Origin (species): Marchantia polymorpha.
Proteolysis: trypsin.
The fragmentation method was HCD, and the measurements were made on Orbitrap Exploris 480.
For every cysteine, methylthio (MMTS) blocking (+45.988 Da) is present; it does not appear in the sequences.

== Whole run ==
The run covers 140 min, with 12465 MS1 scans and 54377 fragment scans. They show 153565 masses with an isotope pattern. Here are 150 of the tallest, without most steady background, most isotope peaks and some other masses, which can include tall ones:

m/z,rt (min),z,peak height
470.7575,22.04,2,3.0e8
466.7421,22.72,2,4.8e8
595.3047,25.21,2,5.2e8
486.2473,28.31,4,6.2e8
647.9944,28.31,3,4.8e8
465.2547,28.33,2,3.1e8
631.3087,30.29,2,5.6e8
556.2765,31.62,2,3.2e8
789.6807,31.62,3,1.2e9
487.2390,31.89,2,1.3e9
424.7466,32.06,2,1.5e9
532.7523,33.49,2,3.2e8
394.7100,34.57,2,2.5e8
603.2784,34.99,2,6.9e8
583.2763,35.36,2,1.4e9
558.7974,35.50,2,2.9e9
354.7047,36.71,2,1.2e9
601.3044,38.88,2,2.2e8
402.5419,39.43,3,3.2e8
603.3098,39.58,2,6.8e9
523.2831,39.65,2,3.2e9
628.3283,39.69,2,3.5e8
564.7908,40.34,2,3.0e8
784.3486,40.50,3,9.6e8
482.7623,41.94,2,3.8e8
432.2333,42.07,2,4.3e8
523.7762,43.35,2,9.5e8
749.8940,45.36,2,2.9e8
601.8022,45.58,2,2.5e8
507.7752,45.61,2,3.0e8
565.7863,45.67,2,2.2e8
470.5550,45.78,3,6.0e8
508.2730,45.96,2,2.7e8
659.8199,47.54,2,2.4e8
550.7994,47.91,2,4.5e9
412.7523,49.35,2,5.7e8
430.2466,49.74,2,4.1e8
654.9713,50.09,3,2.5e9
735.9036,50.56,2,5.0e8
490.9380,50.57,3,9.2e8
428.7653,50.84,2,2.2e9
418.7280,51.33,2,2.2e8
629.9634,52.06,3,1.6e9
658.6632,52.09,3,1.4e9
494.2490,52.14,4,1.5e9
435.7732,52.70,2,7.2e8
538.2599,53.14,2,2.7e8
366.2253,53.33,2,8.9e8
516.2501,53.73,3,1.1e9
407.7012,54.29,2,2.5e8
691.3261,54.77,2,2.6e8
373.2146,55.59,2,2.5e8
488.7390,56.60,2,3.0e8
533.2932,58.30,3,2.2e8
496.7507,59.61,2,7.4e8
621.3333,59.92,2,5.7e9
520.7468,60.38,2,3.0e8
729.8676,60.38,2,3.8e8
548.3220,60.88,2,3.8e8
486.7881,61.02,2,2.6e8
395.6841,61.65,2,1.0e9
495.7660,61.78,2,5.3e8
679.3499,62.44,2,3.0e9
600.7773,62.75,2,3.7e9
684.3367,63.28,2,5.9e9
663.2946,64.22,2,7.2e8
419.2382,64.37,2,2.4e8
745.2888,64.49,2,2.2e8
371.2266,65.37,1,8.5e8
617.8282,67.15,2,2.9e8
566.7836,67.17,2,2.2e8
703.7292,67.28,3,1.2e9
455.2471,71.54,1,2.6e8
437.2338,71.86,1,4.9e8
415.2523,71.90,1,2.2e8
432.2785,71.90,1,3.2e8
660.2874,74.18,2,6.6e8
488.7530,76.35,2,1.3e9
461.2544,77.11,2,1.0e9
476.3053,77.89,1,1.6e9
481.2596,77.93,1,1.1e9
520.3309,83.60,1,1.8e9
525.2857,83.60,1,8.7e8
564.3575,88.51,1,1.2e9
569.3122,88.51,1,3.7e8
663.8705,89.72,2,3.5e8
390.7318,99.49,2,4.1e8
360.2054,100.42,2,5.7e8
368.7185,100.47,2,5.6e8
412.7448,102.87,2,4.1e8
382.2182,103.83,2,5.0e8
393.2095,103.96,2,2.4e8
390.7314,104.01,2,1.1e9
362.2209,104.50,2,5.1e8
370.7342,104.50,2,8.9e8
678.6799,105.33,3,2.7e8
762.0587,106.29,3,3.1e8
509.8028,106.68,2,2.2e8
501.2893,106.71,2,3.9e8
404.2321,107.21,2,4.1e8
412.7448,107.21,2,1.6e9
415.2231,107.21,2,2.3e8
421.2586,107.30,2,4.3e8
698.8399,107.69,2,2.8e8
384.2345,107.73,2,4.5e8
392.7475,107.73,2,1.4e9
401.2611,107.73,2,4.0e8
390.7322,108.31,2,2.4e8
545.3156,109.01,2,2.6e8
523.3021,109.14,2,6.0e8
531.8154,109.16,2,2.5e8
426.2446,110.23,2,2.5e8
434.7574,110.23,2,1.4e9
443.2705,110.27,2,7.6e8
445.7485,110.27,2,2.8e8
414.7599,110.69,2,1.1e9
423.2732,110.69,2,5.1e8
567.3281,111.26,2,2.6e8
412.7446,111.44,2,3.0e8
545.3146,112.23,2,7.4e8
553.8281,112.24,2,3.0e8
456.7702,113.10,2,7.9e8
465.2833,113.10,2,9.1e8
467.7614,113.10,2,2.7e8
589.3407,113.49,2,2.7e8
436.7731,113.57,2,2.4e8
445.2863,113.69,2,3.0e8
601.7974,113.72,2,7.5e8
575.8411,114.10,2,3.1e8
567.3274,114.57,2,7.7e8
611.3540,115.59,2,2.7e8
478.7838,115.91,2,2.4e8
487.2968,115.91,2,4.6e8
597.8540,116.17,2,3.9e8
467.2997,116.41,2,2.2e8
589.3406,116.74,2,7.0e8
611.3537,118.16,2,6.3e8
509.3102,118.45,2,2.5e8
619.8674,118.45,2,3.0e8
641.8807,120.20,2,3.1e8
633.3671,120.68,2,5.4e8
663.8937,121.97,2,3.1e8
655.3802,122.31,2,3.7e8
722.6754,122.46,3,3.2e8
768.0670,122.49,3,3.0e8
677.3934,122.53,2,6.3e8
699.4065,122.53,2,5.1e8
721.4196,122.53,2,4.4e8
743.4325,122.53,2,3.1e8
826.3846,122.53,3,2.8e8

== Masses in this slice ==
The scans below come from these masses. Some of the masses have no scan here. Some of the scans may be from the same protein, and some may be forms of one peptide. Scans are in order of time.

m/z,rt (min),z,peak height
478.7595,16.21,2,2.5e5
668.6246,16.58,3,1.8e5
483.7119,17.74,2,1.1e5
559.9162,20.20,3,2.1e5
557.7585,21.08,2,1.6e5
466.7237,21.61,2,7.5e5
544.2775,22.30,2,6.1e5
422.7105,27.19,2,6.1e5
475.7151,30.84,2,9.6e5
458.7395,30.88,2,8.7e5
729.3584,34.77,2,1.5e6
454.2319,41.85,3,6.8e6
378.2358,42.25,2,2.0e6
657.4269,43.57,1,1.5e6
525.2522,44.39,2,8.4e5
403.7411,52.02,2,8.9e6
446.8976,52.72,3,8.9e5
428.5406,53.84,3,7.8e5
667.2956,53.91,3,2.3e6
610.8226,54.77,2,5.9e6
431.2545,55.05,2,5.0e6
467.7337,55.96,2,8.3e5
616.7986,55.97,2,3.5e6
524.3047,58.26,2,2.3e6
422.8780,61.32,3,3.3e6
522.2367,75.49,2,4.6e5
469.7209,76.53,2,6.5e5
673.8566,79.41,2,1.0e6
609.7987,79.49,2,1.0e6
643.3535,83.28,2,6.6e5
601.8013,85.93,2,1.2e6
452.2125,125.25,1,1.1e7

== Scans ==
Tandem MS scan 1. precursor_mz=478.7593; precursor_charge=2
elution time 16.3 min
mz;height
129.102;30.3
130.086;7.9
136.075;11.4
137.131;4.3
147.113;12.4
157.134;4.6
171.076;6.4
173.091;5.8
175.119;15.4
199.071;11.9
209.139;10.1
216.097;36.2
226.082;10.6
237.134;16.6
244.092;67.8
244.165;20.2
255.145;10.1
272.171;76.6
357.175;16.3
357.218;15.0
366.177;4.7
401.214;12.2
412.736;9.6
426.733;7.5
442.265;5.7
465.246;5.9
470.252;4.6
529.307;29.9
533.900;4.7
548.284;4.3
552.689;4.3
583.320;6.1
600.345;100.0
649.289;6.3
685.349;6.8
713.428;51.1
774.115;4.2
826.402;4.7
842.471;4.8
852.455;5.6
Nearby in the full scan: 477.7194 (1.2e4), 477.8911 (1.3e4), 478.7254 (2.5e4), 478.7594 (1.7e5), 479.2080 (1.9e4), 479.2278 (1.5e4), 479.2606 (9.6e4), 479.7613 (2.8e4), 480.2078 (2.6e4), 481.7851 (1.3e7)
Best hit: NELGGTIPR
Certainty: fair
Runners-up: -
Ion assignments: 600.345: y6, 272.171: y2, 244.092: b2, 713.428: y7, 216.097: a2, 357.175: b3, 175.119: y1, 357.218: y7++, 226.082: b2-H2O, 255.145: y2-NH3, 412.736: y8-H2O++, 685.349: b7, 583.320: y6-NH3, 842.471: y8

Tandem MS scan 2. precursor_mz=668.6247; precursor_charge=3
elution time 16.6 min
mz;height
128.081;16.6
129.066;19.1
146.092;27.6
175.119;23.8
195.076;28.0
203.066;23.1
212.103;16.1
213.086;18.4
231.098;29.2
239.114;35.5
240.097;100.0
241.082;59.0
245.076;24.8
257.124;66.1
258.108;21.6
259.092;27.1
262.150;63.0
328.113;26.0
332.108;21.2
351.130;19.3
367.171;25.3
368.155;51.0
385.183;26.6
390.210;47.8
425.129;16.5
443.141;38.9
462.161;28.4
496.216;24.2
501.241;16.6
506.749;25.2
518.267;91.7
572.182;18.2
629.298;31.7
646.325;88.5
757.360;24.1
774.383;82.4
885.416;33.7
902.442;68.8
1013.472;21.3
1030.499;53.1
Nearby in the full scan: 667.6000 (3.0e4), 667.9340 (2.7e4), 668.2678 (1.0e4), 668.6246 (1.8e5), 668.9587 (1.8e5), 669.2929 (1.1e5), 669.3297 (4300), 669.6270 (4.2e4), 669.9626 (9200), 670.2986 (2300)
Best hit: EESDEQQQQQQQQQSR
Certainty: firm
Runners-up: -
Ion assignments: 240.097: EQ-H2O internal, 518.267: y4, 646.325: y5, 774.383: y6, 902.442: y7, 257.124: QQ internal, 262.150: y2, 241.082: b2-H2O, 1030.499: y8, 390.210: y3, 443.141: b4-H2O, 885.416: y7-NH3, 629.298: y5-NH3, 231.098: a2, 259.092: b2, 385.183: QQQ internal, 328.113: b3-H2O, 506.749: y8-H2O++, 245.076: DE internal, 757.360: y6-NH3, 175.119: y1, 203.066: SD internal, 258.108: EQ internal, 1013.472: y8-NH3, 332.108: ESD internal, 572.182: b5-H2O, 501.241: y4-NH3

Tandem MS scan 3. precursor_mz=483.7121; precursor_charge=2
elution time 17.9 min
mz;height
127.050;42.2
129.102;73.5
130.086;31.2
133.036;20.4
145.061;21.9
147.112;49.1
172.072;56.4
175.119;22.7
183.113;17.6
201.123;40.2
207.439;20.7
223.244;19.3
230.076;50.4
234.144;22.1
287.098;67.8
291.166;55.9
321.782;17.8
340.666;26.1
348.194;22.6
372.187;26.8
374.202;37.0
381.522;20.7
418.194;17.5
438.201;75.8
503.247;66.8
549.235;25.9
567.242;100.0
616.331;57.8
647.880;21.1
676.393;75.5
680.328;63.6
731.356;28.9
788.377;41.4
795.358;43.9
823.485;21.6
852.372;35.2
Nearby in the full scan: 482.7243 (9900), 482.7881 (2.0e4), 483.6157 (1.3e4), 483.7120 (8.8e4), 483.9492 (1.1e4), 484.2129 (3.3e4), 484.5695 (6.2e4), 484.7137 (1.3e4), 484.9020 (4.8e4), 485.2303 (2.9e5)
Best hit: GGGDLEM(+15.99)GSK
Certainty: firm
Runners-up: -
Ion assignments: 567.242: y5, 438.201: y4, 129.102: y1-H2O, 287.098: b4, 503.247: y5-CH4SO, 680.328: y6, 616.331: y6-CH4SO, 172.072: b3, 291.166: y3, 230.076: GGD internal, 147.112: y1, 795.358: y7, 127.050: GS-H2O internal, 788.377: y8-CH4SO, 374.202: y4-CH4SO, 852.372: y8, 130.086: y1-NH3, 731.356: y7-CH4SO, 340.666: y6++, 549.235: y5-H2O, 234.144: y2, 145.061: GS internal

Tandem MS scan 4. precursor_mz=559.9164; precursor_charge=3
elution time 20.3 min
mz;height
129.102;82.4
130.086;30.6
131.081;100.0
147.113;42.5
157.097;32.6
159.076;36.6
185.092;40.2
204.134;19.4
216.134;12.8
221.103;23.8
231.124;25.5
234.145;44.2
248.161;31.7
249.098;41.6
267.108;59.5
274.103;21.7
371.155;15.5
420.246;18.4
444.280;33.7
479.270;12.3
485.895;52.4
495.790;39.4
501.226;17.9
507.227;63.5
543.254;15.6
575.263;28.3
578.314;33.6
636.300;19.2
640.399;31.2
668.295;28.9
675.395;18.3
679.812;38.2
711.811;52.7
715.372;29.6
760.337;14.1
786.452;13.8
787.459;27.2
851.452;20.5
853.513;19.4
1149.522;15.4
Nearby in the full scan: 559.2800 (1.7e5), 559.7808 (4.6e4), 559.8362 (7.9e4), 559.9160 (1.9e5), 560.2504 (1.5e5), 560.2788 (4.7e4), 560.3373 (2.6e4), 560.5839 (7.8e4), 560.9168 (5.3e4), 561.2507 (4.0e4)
Best hit: SAPSGESAEM(+15.99)HGTSVSK
Certainty: firm
Runners-up: -
Ion assignments: 131.081: a2, 129.102: y1-H2O, 507.227: y15+++, 711.811: y14++, 234.145: y2, 147.113: y1, 679.812: y14-CH4SO++, 159.076: b2, 578.314: y6, 130.086: y1-NH3, 715.372: y7, 668.295: y13++, 575.263: y11++, 274.103: SGE internal, 636.300: y13-CH4SO++, 420.246: y4, 371.155: PSGE internal, 1149.522: y11, 760.337: y15++, 216.134: y2-H2O

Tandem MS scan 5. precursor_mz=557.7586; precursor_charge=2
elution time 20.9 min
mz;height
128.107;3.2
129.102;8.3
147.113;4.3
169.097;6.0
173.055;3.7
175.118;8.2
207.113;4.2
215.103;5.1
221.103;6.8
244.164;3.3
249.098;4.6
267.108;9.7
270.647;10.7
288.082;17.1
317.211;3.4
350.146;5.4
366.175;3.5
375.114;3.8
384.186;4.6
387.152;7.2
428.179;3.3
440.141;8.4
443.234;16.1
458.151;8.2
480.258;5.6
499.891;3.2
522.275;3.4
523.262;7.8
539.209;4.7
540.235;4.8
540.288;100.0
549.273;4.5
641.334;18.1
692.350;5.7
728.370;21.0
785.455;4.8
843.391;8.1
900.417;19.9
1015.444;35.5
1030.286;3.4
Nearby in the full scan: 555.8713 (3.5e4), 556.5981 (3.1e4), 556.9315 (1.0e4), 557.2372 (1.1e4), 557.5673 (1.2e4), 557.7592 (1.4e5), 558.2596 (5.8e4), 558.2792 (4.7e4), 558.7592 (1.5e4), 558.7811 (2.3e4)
Best hit: VN(+0.98)GDSTPPGNR
Certainty: firm
Runners-up: -
Ion assignments: 540.288: y5, 1015.444: y10, 728.370: y7, 900.417: y9, 641.334: y6, 288.082: N(+0.98)GD internal, 443.234: y4, 270.647: y5++, 175.118: y1, 843.391: y8, 523.262: y5-NH3, 387.152: b4, 215.103: b2, 375.114: N(+0.98)GDS internal, 173.055: N(+0.98)G internal, 366.175: PPGN internal

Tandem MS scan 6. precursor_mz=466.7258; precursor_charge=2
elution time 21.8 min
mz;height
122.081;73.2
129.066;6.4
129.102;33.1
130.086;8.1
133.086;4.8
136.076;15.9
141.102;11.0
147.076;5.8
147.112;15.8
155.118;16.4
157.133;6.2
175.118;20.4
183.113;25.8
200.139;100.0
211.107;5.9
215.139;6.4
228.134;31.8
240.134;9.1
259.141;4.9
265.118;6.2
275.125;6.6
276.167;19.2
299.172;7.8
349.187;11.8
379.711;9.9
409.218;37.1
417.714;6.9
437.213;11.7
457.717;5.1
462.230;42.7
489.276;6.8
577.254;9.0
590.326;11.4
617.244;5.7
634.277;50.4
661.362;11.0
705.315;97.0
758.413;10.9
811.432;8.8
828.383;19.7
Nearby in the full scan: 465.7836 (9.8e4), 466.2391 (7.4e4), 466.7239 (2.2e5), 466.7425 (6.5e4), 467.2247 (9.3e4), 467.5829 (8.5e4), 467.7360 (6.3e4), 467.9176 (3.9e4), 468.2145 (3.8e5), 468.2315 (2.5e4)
Best hit: NLAGDGETR
Certainty: firm
Runners-up: -
Ion assignments: 200.139: a2, 705.315: y7, 634.277: y6, 462.230: y4, 228.134: b2, 175.118: y1, 276.167: y2, 577.254: y5, 299.172: b3, 129.066: AG internal, 211.107: b2-NH3, 457.717: prec-H2O++, 259.141: y2-NH3

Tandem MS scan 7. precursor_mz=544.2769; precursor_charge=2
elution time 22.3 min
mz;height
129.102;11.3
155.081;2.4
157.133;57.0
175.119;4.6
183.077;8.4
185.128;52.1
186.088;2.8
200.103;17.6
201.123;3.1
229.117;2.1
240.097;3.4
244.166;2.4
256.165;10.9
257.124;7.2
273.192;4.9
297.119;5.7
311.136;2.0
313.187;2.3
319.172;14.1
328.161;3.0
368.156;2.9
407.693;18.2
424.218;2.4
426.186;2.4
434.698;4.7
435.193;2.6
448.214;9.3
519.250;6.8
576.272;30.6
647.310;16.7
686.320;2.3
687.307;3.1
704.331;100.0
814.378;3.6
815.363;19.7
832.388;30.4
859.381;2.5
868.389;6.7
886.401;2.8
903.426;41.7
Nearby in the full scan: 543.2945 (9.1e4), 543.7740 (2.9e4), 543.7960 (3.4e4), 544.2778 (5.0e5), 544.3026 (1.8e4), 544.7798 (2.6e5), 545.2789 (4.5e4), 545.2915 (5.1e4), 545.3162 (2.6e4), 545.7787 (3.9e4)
Best hit: ALAQGAGAEGSR
Certainty: firm
Runners-up: -
Ion assignments: 704.331: y8, 157.133: a2, 185.128: b2, 903.426: y10, 576.272: y6, 832.388: y9, 815.363: y9-NH3, 407.693: y9-H2O++, 200.103: AQ internal, 647.310: y7, 319.172: y3, 256.165: b3, 448.214: y4, 257.124: AQG internal, 519.250: y5, 175.119: y1, 814.378: y9-H2O, 687.307: y8-NH3, 328.161: AQGA internal, 186.088: QG internal, 886.401: y10-NH3, 424.218: b5-NH3, 686.320: y8-H2O, 313.187: LAQ internal

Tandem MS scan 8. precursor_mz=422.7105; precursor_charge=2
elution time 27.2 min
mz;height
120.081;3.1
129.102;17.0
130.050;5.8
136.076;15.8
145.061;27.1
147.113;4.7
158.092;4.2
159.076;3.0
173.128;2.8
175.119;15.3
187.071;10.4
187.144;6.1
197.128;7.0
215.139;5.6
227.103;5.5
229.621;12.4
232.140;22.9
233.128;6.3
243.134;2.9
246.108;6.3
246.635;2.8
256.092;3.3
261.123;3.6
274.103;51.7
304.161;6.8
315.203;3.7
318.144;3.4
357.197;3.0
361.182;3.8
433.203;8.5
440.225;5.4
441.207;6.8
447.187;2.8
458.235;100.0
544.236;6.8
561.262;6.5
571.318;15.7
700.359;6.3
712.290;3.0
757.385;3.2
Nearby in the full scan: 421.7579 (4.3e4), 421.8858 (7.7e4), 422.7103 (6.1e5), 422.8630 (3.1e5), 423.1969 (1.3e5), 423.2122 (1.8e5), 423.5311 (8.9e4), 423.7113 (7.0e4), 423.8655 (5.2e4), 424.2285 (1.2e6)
Best hit: SGEIPEGR
Certainty: firm
Runners-up: -
Ion assignments: 458.235: y4, 274.103: b3, 145.061: b2, 232.140: y2, 571.318: y5, 175.119: y1, 229.621: y4++, 187.071: GE internal, 441.207: y4-NH3, 700.359: y6, 246.108: a3, 215.139: EI-CO internal, 227.103: PE internal, 440.225: y4-H2O, 158.092: y1-NH3, 361.182: y3, 256.092: b3-H2O, 757.385: y7, 159.076: GE-CO internal, 243.134: EI internal

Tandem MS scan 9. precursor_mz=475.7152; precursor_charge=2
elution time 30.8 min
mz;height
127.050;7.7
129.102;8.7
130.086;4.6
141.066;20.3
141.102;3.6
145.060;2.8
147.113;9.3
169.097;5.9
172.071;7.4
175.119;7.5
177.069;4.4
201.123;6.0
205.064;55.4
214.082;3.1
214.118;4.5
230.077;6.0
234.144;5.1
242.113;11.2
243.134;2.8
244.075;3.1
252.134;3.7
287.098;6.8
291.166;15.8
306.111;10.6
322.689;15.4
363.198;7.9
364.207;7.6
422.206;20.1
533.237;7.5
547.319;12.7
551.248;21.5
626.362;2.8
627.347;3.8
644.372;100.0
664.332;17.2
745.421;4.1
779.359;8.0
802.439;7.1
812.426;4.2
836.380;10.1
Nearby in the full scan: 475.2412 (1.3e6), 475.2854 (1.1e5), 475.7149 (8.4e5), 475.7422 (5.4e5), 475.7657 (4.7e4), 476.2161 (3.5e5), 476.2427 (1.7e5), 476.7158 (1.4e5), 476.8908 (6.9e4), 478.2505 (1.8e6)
Relative to scan 3, the neutral mass is about 15.99 Da lighter. The peaks in common include that scan's b3, b4, y1, y2 and y3. Moved by the same mass: that scan's y4 to 422.206, y5 to 551.248, y6 to 664.332, y7 to 779.359, y8 to 836.380.
Best hit: GGGDLEMGSK
Certainty: firm
Runners-up: -
Ion assignments: 551.248: y5, 422.206: y4, 664.332: y6, 291.166: y3, 836.380: y8, 147.113: y1, 129.102: y1-H2O, 779.359: y7, 533.237: y5-H2O, 172.071: b3, 287.098: b4, 230.077: GGD internal, 234.144: y2, 130.086: y1-NH3
Likely co-fragmented peptide: M(+15.99)GTPALTSR (2+, m/z 475.24): 175.119: y1, 205.064: b2, 306.111: b3, 363.198: y3, 547.319: y5, 644.372: y6, 745.421: y7, 802.439: y8

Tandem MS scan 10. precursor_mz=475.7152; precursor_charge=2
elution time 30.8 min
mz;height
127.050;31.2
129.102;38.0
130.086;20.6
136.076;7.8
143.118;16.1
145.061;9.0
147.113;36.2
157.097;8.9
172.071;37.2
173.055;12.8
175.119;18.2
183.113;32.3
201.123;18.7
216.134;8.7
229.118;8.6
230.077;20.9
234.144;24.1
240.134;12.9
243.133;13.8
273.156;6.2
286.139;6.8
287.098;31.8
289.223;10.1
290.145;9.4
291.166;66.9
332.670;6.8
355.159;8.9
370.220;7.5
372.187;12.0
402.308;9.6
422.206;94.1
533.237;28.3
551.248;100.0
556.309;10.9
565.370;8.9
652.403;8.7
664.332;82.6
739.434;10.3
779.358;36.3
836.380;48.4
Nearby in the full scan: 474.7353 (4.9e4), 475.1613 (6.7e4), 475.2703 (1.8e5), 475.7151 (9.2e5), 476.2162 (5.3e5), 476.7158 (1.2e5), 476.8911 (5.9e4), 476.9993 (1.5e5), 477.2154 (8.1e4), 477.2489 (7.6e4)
Same precursor as scan 9 and at about the same time. Recurring here: that scan's y1, y2, y3, y4, y5, y6, y7 and y8.
Best hit: GGGDLEMGSK
Certainty: firm
Runners-up: -
Ion assignments: 551.248: y5, 422.206: y4, 664.332: y6, 291.166: y3, 836.380: y8, 129.102: y1-H2O, 172.071: b3, 779.358: y7, 147.113: y1, 287.098: b4, 127.050: GS-H2O internal, 533.237: y5-H2O, 234.144: y2, 230.077: GGD internal, 130.086: y1-NH3, 201.123: DL-CO internal, 243.133: LE internal, 173.055: GD internal, 145.061: GS internal, 216.134: y2-H2O, 229.118: DL internal, 286.139: GDL internal, 332.670: y6++, 273.156: y3-H2O

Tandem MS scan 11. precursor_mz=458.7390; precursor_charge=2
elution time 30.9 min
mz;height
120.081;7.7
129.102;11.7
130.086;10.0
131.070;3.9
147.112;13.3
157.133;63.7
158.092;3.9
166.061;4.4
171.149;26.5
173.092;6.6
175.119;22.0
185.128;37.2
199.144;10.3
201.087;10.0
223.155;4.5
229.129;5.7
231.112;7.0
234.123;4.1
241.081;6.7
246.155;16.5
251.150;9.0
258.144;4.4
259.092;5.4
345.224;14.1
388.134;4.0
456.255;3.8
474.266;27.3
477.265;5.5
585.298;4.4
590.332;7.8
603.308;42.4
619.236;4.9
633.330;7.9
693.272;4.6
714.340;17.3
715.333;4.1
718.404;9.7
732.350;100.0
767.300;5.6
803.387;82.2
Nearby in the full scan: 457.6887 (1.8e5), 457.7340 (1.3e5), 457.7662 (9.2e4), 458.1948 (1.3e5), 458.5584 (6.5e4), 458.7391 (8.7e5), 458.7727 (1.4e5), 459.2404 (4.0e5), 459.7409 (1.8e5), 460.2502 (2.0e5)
Best hit: LAEEEVAR
Certainty: firm
Runners-up: -
Ion assignments: 732.350: y6, 803.387: y7, 157.133: a2, 603.308: y5, 185.128: b2, 474.266: y4, 175.119: y1, 714.340: y6-H2O, 246.155: y2, 345.224: y3, 201.087: AE internal, 241.081: EE-H2O internal, 173.092: AE-CO internal, 229.129: y2-NH3, 259.092: EE internal, 585.298: y5-H2O, 388.134: EEE internal, 158.092: y1-NH3, 456.255: y4-H2O

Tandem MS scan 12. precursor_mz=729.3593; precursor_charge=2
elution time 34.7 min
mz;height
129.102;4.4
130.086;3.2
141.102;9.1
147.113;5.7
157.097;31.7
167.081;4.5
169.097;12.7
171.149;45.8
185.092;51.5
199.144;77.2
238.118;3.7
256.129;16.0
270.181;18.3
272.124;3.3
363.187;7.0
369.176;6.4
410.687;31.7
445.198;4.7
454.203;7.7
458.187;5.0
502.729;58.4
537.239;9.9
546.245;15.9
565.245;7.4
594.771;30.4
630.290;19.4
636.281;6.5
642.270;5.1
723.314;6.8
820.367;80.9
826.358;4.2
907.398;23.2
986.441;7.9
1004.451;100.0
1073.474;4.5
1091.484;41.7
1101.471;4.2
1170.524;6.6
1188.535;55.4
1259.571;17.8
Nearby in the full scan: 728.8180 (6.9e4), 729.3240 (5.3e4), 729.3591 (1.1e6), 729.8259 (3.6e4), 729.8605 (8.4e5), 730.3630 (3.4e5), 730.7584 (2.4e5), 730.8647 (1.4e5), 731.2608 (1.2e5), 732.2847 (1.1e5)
Best hit: VVAPSPSPSASDSEK
Certainty: firm
Runners-up: -
Ion assignments: 1004.451: y10, 820.367: y8, 199.144: b2, 502.729: y10++, 1188.535: y12, 185.092: PS internal, 171.149: a2, 1091.484: y11, 157.097: PS-CO internal, 410.687: y8++, 594.771: y12++, 907.398: y9, 630.290: y13++, 270.181: b3, 1259.571: y13, 256.129: APS internal, 546.245: y11++, 169.097: AP internal, 537.239: y11-H2O++, 141.102: AP-CO internal, 986.441: y10-H2O, 454.203: y9++, 565.245: y5, 363.187: y3, 723.314: y7, 1170.524: y12-H2O, 636.281: y6, 369.176: PSPS internal, 147.113: y1, 458.187: PSASD internal, 445.198: y9-H2O++, 1073.474: y11-H2O, 167.081: PS-H2O internal, 129.102: y1-H2O, 238.118: APS-H2O internal, 272.124: SPS internal, 130.086: y1-NH3

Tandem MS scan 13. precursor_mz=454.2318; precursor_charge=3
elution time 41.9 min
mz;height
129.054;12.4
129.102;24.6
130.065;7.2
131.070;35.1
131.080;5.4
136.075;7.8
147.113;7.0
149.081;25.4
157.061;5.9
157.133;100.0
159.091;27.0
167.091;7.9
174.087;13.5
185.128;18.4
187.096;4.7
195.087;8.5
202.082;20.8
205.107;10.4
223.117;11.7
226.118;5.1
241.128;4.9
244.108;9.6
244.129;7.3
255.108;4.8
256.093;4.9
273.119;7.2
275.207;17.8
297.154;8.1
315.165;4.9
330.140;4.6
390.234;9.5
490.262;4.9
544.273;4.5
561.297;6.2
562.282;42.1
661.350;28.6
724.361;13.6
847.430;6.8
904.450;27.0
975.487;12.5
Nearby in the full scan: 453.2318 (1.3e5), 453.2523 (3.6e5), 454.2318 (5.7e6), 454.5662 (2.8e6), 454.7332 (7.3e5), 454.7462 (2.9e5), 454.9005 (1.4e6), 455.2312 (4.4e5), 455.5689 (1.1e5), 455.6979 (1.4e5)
Best hit: AINSAGWVGDDKK
Certainty: firm
Runners-up: -
Ion assignments: 157.133: a2, 562.282: y5, 661.350: y6, 904.450: y8, 159.091: immonium W, 129.102: y1-H2O, 202.082: NS internal, 185.128: b2, 275.207: y2, 174.087: NS-CO internal, 975.487: y9, 244.108: GW internal, 390.234: y3, 297.154: INS-H2O internal, 244.129: y4-H2O++, 273.119: NSA internal, 147.113: y1, 847.430: y7, 315.165: INS internal, 255.108: NSA-H2O internal, 330.140: NSAG internal, 544.273: y5-H2O

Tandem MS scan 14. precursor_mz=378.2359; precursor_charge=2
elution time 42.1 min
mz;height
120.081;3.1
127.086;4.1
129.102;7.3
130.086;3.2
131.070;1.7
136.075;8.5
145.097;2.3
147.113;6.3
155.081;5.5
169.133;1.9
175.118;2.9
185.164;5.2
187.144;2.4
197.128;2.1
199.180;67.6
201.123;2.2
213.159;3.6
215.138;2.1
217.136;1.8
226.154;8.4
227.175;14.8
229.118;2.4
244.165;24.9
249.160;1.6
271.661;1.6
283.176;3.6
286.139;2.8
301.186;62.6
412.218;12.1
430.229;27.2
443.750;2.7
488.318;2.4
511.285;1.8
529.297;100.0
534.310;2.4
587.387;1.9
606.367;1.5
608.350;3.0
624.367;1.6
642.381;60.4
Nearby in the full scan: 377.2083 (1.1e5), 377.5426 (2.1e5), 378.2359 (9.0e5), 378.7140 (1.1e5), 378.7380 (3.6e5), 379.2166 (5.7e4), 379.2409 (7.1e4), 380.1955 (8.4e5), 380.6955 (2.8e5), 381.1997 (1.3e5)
Best hit: LLVEGPK
Certainty: firm
Runners-up: -
Ion assignments: 529.297: y5, 199.180: a2, 301.186: y3, 642.381: y6, 430.229: y4, 244.165: y2, 227.175: b2, 412.218: y4-H2O, 226.154: y2-H2O, 129.102: y1-H2O, 147.113: y1, 155.081: GP internal, 185.164: LV-CO internal, 127.086: GP-CO internal, 213.159: LV internal, 283.176: y3-H2O, 130.086: y1-NH3, 286.139: VEG internal, 229.118: VE internal, 201.123: VE-CO internal, 511.285: y5-H2O, 624.367: y6-H2O

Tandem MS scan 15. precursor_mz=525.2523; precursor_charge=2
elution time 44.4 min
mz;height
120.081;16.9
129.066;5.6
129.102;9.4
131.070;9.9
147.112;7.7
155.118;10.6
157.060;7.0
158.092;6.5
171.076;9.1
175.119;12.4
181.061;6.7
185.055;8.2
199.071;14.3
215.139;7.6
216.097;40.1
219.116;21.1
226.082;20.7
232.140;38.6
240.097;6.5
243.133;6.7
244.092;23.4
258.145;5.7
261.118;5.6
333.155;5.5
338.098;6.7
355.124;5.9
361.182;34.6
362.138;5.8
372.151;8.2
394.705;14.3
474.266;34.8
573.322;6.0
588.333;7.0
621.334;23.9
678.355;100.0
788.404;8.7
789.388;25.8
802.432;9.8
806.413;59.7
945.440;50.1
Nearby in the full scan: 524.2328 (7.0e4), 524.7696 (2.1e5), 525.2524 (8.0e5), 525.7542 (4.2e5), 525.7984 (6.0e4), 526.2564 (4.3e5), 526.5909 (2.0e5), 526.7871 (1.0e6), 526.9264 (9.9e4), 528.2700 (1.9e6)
Best hit: NEQGFIEGR
Certainty: firm
Runners-up: -
Ion assignments: 678.355: y6, 806.413: y7, 216.097: a2, 232.140: y2, 474.266: y4, 361.182: y3, 789.388: y7-NH3, 621.334: y5, 244.092: b2, 226.082: b2-H2O, 120.081: immonium F, 394.705: y7-H2O++, 175.119: y1, 788.404: y7-H2O, 372.151: b3, 215.139: IE-CO internal, 243.133: IE internal, 158.092: y1-NH3, 355.124: b3-NH3, 333.155: QGF internal

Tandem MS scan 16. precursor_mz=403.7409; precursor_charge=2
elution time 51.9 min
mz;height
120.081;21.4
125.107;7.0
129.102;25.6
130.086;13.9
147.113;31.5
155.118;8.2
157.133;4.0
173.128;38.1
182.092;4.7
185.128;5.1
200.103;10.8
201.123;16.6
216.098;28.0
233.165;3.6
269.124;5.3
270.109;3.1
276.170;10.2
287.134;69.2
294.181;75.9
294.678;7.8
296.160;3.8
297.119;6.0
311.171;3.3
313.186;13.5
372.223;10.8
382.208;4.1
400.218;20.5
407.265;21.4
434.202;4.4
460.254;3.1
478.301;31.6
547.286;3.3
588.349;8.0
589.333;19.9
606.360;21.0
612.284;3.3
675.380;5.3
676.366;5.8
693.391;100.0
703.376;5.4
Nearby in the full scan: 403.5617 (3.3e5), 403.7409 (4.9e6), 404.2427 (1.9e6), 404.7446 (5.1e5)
Best hit: LSQAIFK
Certainty: firm
Runners-up: -
Ion assignments: 693.391: y6, 294.181: y2, 287.134: SQA internal, 173.128: a2, 478.301: y4, 147.113: y1, 216.098: SQ internal, 129.102: y1-H2O, 120.081: immonium F, 407.265: y3, 606.360: y5, 400.218: b4, 589.333: y5-NH3, 201.123: b2, 130.086: y1-NH3, 313.186: QAI internal, 200.103: QA internal, 372.223: a4, 276.170: y2-H2O, 676.366: y6-NH3, 675.380: y6-H2O, 269.124: SQA-H2O internal, 185.128: AI internal, 382.208: b4-H2O, 157.133: AI-CO internal, 311.171: b3-H2O, 460.254: QAIF internal

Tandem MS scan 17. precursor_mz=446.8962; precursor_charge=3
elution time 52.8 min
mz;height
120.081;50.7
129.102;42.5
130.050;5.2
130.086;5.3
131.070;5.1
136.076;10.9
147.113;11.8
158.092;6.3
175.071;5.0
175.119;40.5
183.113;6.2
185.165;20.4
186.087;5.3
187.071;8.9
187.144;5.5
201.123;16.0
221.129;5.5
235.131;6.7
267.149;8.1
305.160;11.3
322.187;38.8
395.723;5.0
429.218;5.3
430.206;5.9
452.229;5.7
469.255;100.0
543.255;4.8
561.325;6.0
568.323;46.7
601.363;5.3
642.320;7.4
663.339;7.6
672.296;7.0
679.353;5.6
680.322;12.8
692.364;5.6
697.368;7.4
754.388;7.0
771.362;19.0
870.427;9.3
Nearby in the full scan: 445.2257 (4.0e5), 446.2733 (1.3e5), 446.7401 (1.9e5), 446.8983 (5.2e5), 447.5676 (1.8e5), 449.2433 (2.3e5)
Best hit: VKGQDGGEVFFR
Certainty: good
Runners-up: -
Ion assignments: 469.255: y3, 120.081: immonium F, 568.323: y4, 175.119: y1, 322.187: y2, 771.362: b8, 305.160: y2-NH3, 870.427: b9, 187.071: GE internal, 642.320: b7, 697.368: y5, 754.388: y6, 235.131: y3++, 158.092: y1-NH3, 452.229: y3-NH3, 679.353: y5-H2O, 186.087: GQ internal

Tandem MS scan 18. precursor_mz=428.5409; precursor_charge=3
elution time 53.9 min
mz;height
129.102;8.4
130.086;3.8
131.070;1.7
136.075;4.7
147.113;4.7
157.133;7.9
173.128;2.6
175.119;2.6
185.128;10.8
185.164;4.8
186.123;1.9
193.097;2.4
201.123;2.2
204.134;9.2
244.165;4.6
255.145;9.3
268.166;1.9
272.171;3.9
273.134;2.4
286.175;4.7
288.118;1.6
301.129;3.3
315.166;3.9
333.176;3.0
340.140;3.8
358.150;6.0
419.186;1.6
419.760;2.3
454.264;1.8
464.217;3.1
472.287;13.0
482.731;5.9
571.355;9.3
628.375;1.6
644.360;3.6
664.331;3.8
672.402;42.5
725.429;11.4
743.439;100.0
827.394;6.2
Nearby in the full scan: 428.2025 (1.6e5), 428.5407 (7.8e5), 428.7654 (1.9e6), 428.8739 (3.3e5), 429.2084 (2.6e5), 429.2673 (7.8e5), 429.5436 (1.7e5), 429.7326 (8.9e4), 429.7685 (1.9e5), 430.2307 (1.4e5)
Best hit: VGYHYSLMEGK
Certainty: firm
Runners-up: -
Ion assignments: 204.134: y2, 129.102: a2, 827.394: y7, 482.731: y8++, 136.075: immonium Y, 147.113: y1, 315.166: y3-H2O, 130.086: y1-NH3, 664.331: y6, 464.217: y4, 333.176: y3, 186.123: y2-H2O

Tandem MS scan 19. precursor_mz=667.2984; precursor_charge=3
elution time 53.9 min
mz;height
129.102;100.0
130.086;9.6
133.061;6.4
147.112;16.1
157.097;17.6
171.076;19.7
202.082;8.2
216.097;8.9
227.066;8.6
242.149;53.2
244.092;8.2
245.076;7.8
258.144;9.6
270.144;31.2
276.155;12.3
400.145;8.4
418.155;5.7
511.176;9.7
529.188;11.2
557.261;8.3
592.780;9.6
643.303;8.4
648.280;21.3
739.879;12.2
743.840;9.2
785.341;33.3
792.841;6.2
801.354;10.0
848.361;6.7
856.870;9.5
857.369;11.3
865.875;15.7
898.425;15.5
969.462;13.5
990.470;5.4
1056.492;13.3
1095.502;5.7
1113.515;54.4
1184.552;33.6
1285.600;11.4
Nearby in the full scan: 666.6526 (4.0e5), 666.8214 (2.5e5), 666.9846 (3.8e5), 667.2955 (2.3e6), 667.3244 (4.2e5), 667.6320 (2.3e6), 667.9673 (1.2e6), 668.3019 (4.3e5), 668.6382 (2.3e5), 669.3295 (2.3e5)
Best hit: (+42.01)-AGVEDSNTAGSALHNEEEK
Certainty: firm
Runners-up: -
Ion assignments: 129.102: y1-H2O, 1113.515: y10, 242.149: a3, 1184.552: y11, 785.341: y6, 270.144: b3, 648.280: y5, 171.076: b2, 157.097: GV internal, 147.112: y1, 865.875: y16++, 898.425: y7, 969.462: y8, 1056.492: y9, 276.155: y2, 1285.600: y12, 857.369: y16-NH3++, 801.354: y15++, 130.086: y1-NH3, 592.780: y11++, 258.144: y2-H2O, 856.870: y16-H2O++, 743.840: y14++, 216.097: NT internal, 227.066: ED-H2O internal, 643.303: y12++, 557.261: y10++, 244.092: NE internal, 202.082: SN internal, 245.076: ED internal, 792.841: y15-NH3++, 418.155: DSNT internal, 1095.502: y10-H2O

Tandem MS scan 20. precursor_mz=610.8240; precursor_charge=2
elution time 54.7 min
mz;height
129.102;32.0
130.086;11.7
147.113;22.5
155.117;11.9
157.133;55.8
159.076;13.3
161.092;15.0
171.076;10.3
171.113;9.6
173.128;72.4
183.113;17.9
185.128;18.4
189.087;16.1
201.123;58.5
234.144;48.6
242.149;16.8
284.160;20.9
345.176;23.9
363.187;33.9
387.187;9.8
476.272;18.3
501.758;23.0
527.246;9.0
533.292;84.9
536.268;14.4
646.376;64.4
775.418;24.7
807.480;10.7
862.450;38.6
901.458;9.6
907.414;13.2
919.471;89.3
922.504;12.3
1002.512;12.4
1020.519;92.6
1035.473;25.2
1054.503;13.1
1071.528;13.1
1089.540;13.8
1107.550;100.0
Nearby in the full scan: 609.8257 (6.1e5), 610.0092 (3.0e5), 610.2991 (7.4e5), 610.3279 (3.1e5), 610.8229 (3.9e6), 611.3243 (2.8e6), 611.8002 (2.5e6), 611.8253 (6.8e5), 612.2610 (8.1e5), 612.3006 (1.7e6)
Best hit: ISTGSELGLESK
Certainty: good
Runners-up: -
Ion assignments: 1107.550: y11, 1020.519: y10, 919.471: y9, 533.292: y5, 173.128: a2, 646.376: y6, 201.123: b2, 234.144: y2, 862.450: y8, 363.187: y3, 129.102: y1-H2O, 775.418: y7, 345.176: y3-H2O, 501.758: y10-H2O++, 147.113: y1, 284.160: b3-H2O, 476.272: y4, 183.113: b2-H2O, 189.087: ST internal, 161.092: ST-CO internal, 1089.540: y11-H2O, 159.076: TG internal, 1002.512: y10-H2O, 130.086: y1-NH3, 171.076: ST-H2O internal, 387.187: GSEL internal, 171.113: LG internal, 901.458: y9-H2O

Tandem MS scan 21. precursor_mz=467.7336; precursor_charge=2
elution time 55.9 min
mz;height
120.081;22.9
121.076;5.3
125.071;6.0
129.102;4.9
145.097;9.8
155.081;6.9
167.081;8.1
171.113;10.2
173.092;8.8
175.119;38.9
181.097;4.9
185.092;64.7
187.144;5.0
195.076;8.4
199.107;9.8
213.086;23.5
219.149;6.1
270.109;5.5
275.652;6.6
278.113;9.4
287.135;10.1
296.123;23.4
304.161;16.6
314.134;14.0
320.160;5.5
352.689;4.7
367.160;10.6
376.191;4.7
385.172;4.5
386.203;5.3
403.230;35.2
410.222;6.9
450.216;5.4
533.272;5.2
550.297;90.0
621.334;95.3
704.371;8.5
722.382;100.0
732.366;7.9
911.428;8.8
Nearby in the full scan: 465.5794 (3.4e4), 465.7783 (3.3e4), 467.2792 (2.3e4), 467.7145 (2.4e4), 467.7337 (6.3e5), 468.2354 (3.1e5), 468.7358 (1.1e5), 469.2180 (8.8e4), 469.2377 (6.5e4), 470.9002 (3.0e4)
Best hit: DPTAFVER
Certainty: firm
Runners-up: -
Ion assignments: 722.382: y6, 621.334: y5, 550.297: y4, 185.092: a2, 175.119: y1, 403.230: y3, 213.086: b2, 296.123: b3-H2O, 120.081: immonium F, 304.161: y2, 314.134: b3, 367.160: b4-H2O, 171.113: PT-CO internal, 287.135: y2-NH3, 199.107: PT internal, 145.097: TA-CO internal, 173.092: TA internal, 704.371: y6-H2O, 195.076: b2-H2O, 155.081: TA-H2O internal, 410.222: y7++, 275.652: y4++, 320.160: TAF internal, 386.203: y3-NH3, 533.272: y4-NH3, 181.097: PT-H2O internal, 352.689: y6-H2O++, 385.172: b4

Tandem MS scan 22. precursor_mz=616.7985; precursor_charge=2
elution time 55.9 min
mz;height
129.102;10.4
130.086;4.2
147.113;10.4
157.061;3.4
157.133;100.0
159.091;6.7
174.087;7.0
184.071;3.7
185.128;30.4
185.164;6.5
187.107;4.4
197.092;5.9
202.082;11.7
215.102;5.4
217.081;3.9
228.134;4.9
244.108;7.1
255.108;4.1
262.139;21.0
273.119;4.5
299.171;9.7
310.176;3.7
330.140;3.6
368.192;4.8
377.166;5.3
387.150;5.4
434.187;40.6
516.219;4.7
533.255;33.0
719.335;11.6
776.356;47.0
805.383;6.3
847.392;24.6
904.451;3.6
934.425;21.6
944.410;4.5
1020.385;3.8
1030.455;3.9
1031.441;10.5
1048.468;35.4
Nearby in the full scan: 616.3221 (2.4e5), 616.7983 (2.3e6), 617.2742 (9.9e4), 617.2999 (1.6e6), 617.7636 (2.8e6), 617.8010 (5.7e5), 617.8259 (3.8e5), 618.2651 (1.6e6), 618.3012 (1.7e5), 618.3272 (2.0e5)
Against scan 13, the neutral mass is about 128.09 Da lighter. The peaks in common include scan 13's b2 and y1. Shifted by that mass: scan 13's y3 to 262.139 (y2 here), y5 to 434.187 (y4 here), y6 to 533.255 (y5 here), y7 to 719.335 (y6 here), y8 to 776.356 (y7 here).
Best hit: AINSAGWVGDDK
Certainty: firm
Runners-up: -
Ion assignments: 157.133: a2, 776.356: y7, 434.187: y4, 1048.468: y10, 533.255: y5, 185.128: b2, 847.392: y8, 934.425: y9, 262.139: y2, 202.082: NS internal, 719.335: y6, 1031.441: y10-NH3, 129.102: y1-H2O, 147.113: y1, 299.171: b3, 244.108: GW internal, 174.087: NS-CO internal, 159.091: immonium W, 387.150: VGDD internal, 377.166: y3, 228.134: IN internal, 368.192: b4-H2O, 516.219: y10-NH3++, 273.119: NSA internal, 130.086: y1-NH3, 255.108: NSA-H2O internal, 1030.455: y10-H2O, 184.071: NS-H2O internal, 330.140: NSAG internal

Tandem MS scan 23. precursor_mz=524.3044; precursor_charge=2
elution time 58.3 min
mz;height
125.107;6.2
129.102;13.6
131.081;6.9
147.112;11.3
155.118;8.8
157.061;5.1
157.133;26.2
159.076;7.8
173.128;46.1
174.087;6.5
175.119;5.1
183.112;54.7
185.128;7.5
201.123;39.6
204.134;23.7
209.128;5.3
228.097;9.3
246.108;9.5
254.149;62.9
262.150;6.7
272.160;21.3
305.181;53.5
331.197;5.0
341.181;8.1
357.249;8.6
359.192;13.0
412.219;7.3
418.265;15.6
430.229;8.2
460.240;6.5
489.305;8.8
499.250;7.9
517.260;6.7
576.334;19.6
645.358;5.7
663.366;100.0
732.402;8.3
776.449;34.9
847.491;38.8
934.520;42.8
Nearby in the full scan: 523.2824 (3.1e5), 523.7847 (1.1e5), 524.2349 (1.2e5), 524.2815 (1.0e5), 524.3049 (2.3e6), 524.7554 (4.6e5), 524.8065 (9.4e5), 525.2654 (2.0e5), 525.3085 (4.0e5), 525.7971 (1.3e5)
Best hit: LSAISSAITGK
Certainty: firm
Runners-up: -
Ion assignments: 663.366: y7, 254.149: b3-H2O, 183.112: b2-H2O, 305.181: y3, 173.128: a2, 934.520: y10, 201.123: b2, 847.491: y9, 776.449: y8, 157.133: AI-CO internal, 204.134: y2, 272.160: b3, 576.334: y6, 418.265: y4, 129.102: y1-H2O, 359.192: SAIS internal, 147.112: y1, 246.108: SSA internal, 228.097: SSA-H2O internal, 489.305: y5, 159.076: SA internal, 185.128: AI internal, 131.081: SA-CO internal, 645.358: y7-H2O

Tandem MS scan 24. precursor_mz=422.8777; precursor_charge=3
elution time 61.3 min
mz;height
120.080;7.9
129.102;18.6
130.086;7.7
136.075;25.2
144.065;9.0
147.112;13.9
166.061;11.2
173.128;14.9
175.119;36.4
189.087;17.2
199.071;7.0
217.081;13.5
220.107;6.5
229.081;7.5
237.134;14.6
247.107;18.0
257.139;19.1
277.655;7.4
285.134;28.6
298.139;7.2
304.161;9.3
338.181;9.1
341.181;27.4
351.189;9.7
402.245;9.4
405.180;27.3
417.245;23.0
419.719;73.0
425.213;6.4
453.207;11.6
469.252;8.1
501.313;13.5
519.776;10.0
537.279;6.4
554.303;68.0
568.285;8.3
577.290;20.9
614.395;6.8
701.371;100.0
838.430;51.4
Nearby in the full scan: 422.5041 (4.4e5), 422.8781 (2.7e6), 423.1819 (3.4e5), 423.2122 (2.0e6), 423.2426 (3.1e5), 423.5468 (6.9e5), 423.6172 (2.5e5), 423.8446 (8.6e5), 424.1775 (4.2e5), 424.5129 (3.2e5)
Best hit: (+42.01)-ADTVHFHLER
Certainty: firm
Runners-up: -
Ion assignments: 701.371: y5, 419.719: y6++, 554.303: y4, 838.430: y6, 175.119: y1, 285.134: HF internal, 417.245: y3, 577.290: y9++, 257.139: HF-CO internal, 189.087: DT-CO internal, 237.134: VH internal, 217.081: DT internal, 453.207: DTVH internal, 519.776: y8++, 351.189: y5++, 304.161: y2, 338.181: TVH internal, 568.285: y9-H2O++, 469.252: y7++, 120.080: immonium F, 229.081: b2, 277.655: y4++, 199.071: DT-H2O internal, 537.279: y4-NH3

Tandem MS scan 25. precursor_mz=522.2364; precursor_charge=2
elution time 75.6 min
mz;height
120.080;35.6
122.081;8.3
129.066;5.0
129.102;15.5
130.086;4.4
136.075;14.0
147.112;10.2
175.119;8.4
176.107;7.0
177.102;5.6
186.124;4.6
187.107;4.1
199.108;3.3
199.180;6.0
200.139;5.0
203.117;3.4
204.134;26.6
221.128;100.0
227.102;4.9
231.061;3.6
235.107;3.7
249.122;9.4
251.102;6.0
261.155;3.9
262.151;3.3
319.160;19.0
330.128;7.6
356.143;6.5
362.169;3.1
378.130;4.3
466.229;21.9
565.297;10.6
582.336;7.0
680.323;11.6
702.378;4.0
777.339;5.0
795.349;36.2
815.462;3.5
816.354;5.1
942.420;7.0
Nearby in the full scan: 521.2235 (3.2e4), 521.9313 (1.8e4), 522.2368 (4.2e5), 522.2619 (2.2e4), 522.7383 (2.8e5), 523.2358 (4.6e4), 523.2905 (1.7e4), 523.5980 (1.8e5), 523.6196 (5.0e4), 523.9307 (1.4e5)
Best hit: TFDDVFDGK
Certainty: firm
Runners-up: -
Ion assignments: 221.128: a2, 795.349: y7, 120.080: immonium F, 204.134: y2, 466.229: y4, 319.160: y3, 129.102: y1-H2O, 680.323: y6, 565.297: y5, 147.112: y1, 249.122: b2, 330.128: DDV internal, 942.420: y8, 777.339: y7-H2O, 186.124: y2-H2O, 130.086: y1-NH3, 378.130: FDD internal, 187.107: y2-NH3, 231.061: DD internal, 362.169: DVF internal

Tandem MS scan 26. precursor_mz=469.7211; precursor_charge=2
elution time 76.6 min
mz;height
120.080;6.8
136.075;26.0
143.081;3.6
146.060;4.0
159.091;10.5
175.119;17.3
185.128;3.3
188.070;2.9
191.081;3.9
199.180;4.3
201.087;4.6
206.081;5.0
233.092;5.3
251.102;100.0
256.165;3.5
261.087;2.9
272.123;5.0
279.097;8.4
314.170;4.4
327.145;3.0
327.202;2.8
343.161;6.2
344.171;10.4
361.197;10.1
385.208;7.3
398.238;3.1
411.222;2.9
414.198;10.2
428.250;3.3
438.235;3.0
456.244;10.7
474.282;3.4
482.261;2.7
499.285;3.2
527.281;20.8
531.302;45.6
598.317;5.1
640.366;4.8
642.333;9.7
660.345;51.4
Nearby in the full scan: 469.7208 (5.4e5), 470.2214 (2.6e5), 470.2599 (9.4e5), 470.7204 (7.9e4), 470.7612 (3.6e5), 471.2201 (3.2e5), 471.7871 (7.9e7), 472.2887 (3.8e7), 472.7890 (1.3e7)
Best hit: DYEGIWR
Certainty: firm
Runners-up: -
Ion assignments: 251.102: a2, 660.345: y5, 531.302: y4, 136.075: immonium Y, 175.119: y1, 159.091: immonium W, 344.171: y2-NH3, 361.197: y2, 642.333: y5-H2O, 279.097: b2, 474.282: y3, 261.087: b2-H2O

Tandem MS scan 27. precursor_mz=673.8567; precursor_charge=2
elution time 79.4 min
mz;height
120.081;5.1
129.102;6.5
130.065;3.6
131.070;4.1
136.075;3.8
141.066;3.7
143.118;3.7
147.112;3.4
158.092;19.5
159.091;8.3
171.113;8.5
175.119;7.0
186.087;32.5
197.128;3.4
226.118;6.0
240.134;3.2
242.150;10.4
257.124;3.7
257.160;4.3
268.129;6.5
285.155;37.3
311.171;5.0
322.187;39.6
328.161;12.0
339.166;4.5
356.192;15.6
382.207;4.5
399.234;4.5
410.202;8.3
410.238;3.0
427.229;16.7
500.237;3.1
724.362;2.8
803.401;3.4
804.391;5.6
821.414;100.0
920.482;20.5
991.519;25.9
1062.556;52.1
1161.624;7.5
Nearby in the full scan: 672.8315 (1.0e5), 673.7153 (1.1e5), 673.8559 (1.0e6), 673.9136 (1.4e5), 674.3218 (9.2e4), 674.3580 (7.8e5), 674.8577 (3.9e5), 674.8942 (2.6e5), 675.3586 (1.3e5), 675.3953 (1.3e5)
Best hit: NAVAAVPSSLDFR
Certainty: firm
Runners-up: -
Ion assignments: 821.414: y7, 1062.556: y10, 322.187: y2, 285.155: b3, 186.087: b2, 991.519: y9, 920.482: y8, 158.092: a2, 427.229: b5, 356.192: b4, 242.150: AVA internal, 171.113: AV internal, 410.202: b5-NH3, 1161.624: y11, 175.119: y1, 268.129: b3-NH3, 804.391: y7-NH3, 120.081: immonium F, 339.166: b4-NH3, 399.234: a5, 257.160: a3, 143.118: AV-CO internal, 197.128: VP internal, 803.401: y7-H2O, 500.237: PSSLD internal, 724.362: y6

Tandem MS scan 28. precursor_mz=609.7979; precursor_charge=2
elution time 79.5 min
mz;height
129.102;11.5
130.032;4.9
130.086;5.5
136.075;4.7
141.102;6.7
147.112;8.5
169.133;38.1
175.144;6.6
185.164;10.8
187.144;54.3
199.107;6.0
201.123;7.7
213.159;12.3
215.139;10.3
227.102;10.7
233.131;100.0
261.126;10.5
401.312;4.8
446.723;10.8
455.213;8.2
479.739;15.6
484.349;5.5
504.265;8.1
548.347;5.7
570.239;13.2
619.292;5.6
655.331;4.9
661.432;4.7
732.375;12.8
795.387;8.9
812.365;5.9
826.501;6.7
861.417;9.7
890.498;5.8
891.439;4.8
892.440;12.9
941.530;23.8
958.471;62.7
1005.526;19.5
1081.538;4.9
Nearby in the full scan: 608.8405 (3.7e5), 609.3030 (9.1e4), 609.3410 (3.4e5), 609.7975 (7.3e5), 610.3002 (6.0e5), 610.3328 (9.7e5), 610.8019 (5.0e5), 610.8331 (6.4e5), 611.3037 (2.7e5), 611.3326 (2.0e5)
Best hit: M(+15.99)LPELDDLEK
Certainty: firm
Runners-up: -
Ion assignments: 233.131: a2, 958.471: y8, 479.739: y8++, 570.239: PELDD internal, 732.375: y6, 129.102: y1-H2O, 227.102: PE internal, 261.126: b2, 861.417: y7, 147.112: y1, 455.213: PELD internal, 504.265: y4, 199.107: PE-CO internal, 619.292: y5, 130.086: y1-NH3

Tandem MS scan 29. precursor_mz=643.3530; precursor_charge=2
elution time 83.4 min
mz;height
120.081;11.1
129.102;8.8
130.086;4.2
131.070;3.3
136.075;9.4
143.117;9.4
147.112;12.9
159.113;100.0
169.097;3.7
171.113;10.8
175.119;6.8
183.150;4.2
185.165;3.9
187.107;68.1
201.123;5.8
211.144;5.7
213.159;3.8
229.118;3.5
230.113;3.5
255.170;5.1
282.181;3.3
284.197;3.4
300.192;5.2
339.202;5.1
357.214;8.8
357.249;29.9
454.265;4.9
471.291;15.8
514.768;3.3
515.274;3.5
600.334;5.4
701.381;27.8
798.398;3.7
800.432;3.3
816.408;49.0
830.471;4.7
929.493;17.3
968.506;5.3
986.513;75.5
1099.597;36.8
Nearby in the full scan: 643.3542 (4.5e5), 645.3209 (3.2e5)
Best hit: SVLGLDTENPLK
Certainty: firm
Runners-up: -
Ion assignments: 159.113: a2, 986.513: y9, 187.107: b2, 816.408: y7, 1099.597: y10, 357.249: y3, 701.381: y6, 929.493: y8, 471.291: y4, 147.112: y1, 171.113: LG internal, 143.117: LG-CO internal, 129.102: y1-H2O, 357.214: b4, 201.123: LD-CO internal, 211.144: PL internal, 600.334: y5, 968.506: y9-H2O, 300.192: b3, 339.202: b4-H2O, 454.265: y4-NH3, 130.086: y1-NH3, 183.150: PL-CO internal, 185.165: VL-CO internal, 213.159: VL internal, 798.398: y7-H2O, 169.097: b2-H2O, 229.118: LD internal, 284.197: LGL internal, 282.181: b3-H2O

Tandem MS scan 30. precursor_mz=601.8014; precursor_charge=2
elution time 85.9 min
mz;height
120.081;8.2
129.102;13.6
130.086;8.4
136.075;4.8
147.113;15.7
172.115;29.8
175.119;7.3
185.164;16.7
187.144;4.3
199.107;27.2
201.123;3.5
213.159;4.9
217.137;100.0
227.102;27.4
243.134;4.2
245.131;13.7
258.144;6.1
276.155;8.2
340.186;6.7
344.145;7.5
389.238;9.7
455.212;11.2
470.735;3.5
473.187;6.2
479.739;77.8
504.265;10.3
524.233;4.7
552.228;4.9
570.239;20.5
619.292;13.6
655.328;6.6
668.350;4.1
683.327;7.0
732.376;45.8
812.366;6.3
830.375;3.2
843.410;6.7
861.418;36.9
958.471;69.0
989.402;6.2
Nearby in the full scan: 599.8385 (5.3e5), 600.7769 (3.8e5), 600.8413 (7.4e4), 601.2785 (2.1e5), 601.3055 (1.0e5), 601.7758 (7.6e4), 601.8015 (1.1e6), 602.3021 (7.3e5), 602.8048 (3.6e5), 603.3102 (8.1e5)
Relative to scan 28, the neutral mass is about 15.99 Da lighter. Shared peaks include that scan's y1, y4, y5, y6, y7, y8 and y8++. Moved by the same mass: that scan's b2 to 245.131.
Best hit: MLPELDDLEK
Certainty: firm
Runners-up: -
Ion assignments: 217.137: a2, 479.739: y8++, 958.471: y8, 732.376: y6, 861.418: y7, 227.102: PE internal, 199.107: PE-CO internal, 570.239: PELDD internal, 147.113: y1, 245.131: b2, 619.292: y5, 129.102: y1-H2O, 455.212: PELD internal, 504.265: y4, 389.238: y3, 130.086: y1-NH3, 276.155: y2, 344.145: LDD internal, 683.327: PELDDL internal, 843.410: y7-H2O, 340.186: LPE internal, 473.187: ELDD internal, 258.144: y2-H2O, 243.134: EL internal, 470.735: y8-H2O++

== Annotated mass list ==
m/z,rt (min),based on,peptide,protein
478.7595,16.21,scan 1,NELGGTIPR (uncertain),"Uncharacterized protein (A0A2R6WHD4), if the peptide is right"
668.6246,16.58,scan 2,EESDEQQQQQQQQQSR,Uncharacterized protein (A0A176VT82)
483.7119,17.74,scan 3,GGGDLEM(+15.99)GSK,S-acyltransferase (A0A176W6X7)
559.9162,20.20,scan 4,SAPSGESAEM(+15.99)HGTSVSK,S-acyltransferase (A0A176W6X7)
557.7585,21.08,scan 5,VN(+0.98)GDSTPPGNR,S-acyltransferase (A0A176W6X7)
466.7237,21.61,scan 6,NLAGDGETR,S-acyltransferase (A0A176W6X7)
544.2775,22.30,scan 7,ALAQGAGAEGSR,S-acyltransferase (A0A176W6X7)
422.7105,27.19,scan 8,SGEIPEGR,Uncharacterized protein (A0A176VT82)
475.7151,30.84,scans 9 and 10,GGGDLEMGSK,S-acyltransferase (A0A176W6X7)
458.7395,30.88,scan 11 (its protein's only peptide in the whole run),LAEEEVAR,OTU domain-containing protein (A0A176VN84) (rests on one peptide)
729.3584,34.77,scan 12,VVAPSPSPSASDSEK,RNA helicase (A0A176WBH0)
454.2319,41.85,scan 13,AINSAGWVGDDKK,S-acyltransferase (A0A176W6X7)
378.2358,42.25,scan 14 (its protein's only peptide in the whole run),LLVEGPK,40S ribosomal protein S25 (A0A176W4Z5) (rests on one peptide)
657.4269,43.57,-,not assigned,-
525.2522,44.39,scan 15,NEQGFIEGR,"ADP,ATP carrier protein (A0A176VMV4)"
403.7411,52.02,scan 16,LSQAIFK,Suppressor of forked domain-containing protein (A0A176VF68)
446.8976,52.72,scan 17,VKGQDGGEVFFR,Small ubiquitin-related modifier (A0A176W1D5)
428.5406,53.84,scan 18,VGYHYSLMEGK,Suppressor of forked domain-containing protein (A0A176VF68)
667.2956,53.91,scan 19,(+42.01)-AGVEDSNTAGSALHNEEEK,Small ubiquitin-related modifier (A0A176W1D5)
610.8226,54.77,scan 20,ISTGSELGLESK,S-acyltransferase (A0A176W6X7)
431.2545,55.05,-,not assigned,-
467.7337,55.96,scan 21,DPTAFVER,Suppressor of forked domain-containing protein (A0A176VF68)
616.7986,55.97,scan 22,AINSAGWVGDDK,S-acyltransferase (A0A176W6X7)
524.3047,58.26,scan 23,LSAISSAITGK,"ADP,ATP carrier protein (A0A176VMV4)"
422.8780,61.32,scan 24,(+42.01)-ADTVHFHLER,Suppressor of forked domain-containing protein (A0A176VF68)
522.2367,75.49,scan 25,TFDDVFDGK,RNA helicase (A0A176WBH0)
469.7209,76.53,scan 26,DYEGIWR,Uncharacterized protein (A0A176VT82)
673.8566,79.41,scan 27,NAVAAVPSSLDFR,Suppressor of forked domain-containing protein (A0A176VF68)
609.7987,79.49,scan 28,M(+15.99)LPELDDLEK,Suppressor of forked domain-containing protein (A0A176VF68)
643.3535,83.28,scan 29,SVLGLDTENPLK,Suppressor of forked domain-containing protein (A0A176VF68)
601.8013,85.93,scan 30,MLPELDDLEK,Suppressor of forked domain-containing protein (A0A176VF68)
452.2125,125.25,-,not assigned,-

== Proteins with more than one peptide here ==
- Scans 2, 8 and 26: 3 peptides of Uncharacterized protein (AXG93_4079s1090, A0A176VT82). These scans cover residues 139-145 and 317-340 of its 500 residues.
- Scans 3, 4, 5, 6, 7, 9, 10, 13, 20 and 22: 8 peptides of S-acyltransferase (AXG93_115s1640, A0A176W6X7). These scans cover residues 316-328, 665-691, 714-725, 737-745 and 769-791 of its 791 residues.
- Scans 12 and 25: 2 peptides of RNA helicase (AXG93_2121s1020, A0A176WBH0). These scans cover residues 19-33 and 136-144 of its 679 residues.
- Scans 15 and 23: 2 peptides of ADP,ATP carrier protein (AXG93_3491s1200, A0A176VMV4). These scans cover residues 632-642 and 658-666 of its 716 residues.
- Scans 16, 18, 21, 24, 27, 28, 29 and 30: 7 peptides of Suppressor of forked domain-containing protein (AXG93_2376s1050, A0A176VF68). These scans cover residues 2-21, 203-214, 263-282, 332-342 and 644-651 of its 655 residues.
- Scans 17 and 19: 2 peptides of Small ubiquitin-related modifier (AXG93_4324s1380, A0A176W1D5). These scans cover residues 2-20 and 33-44 of its 108 residues.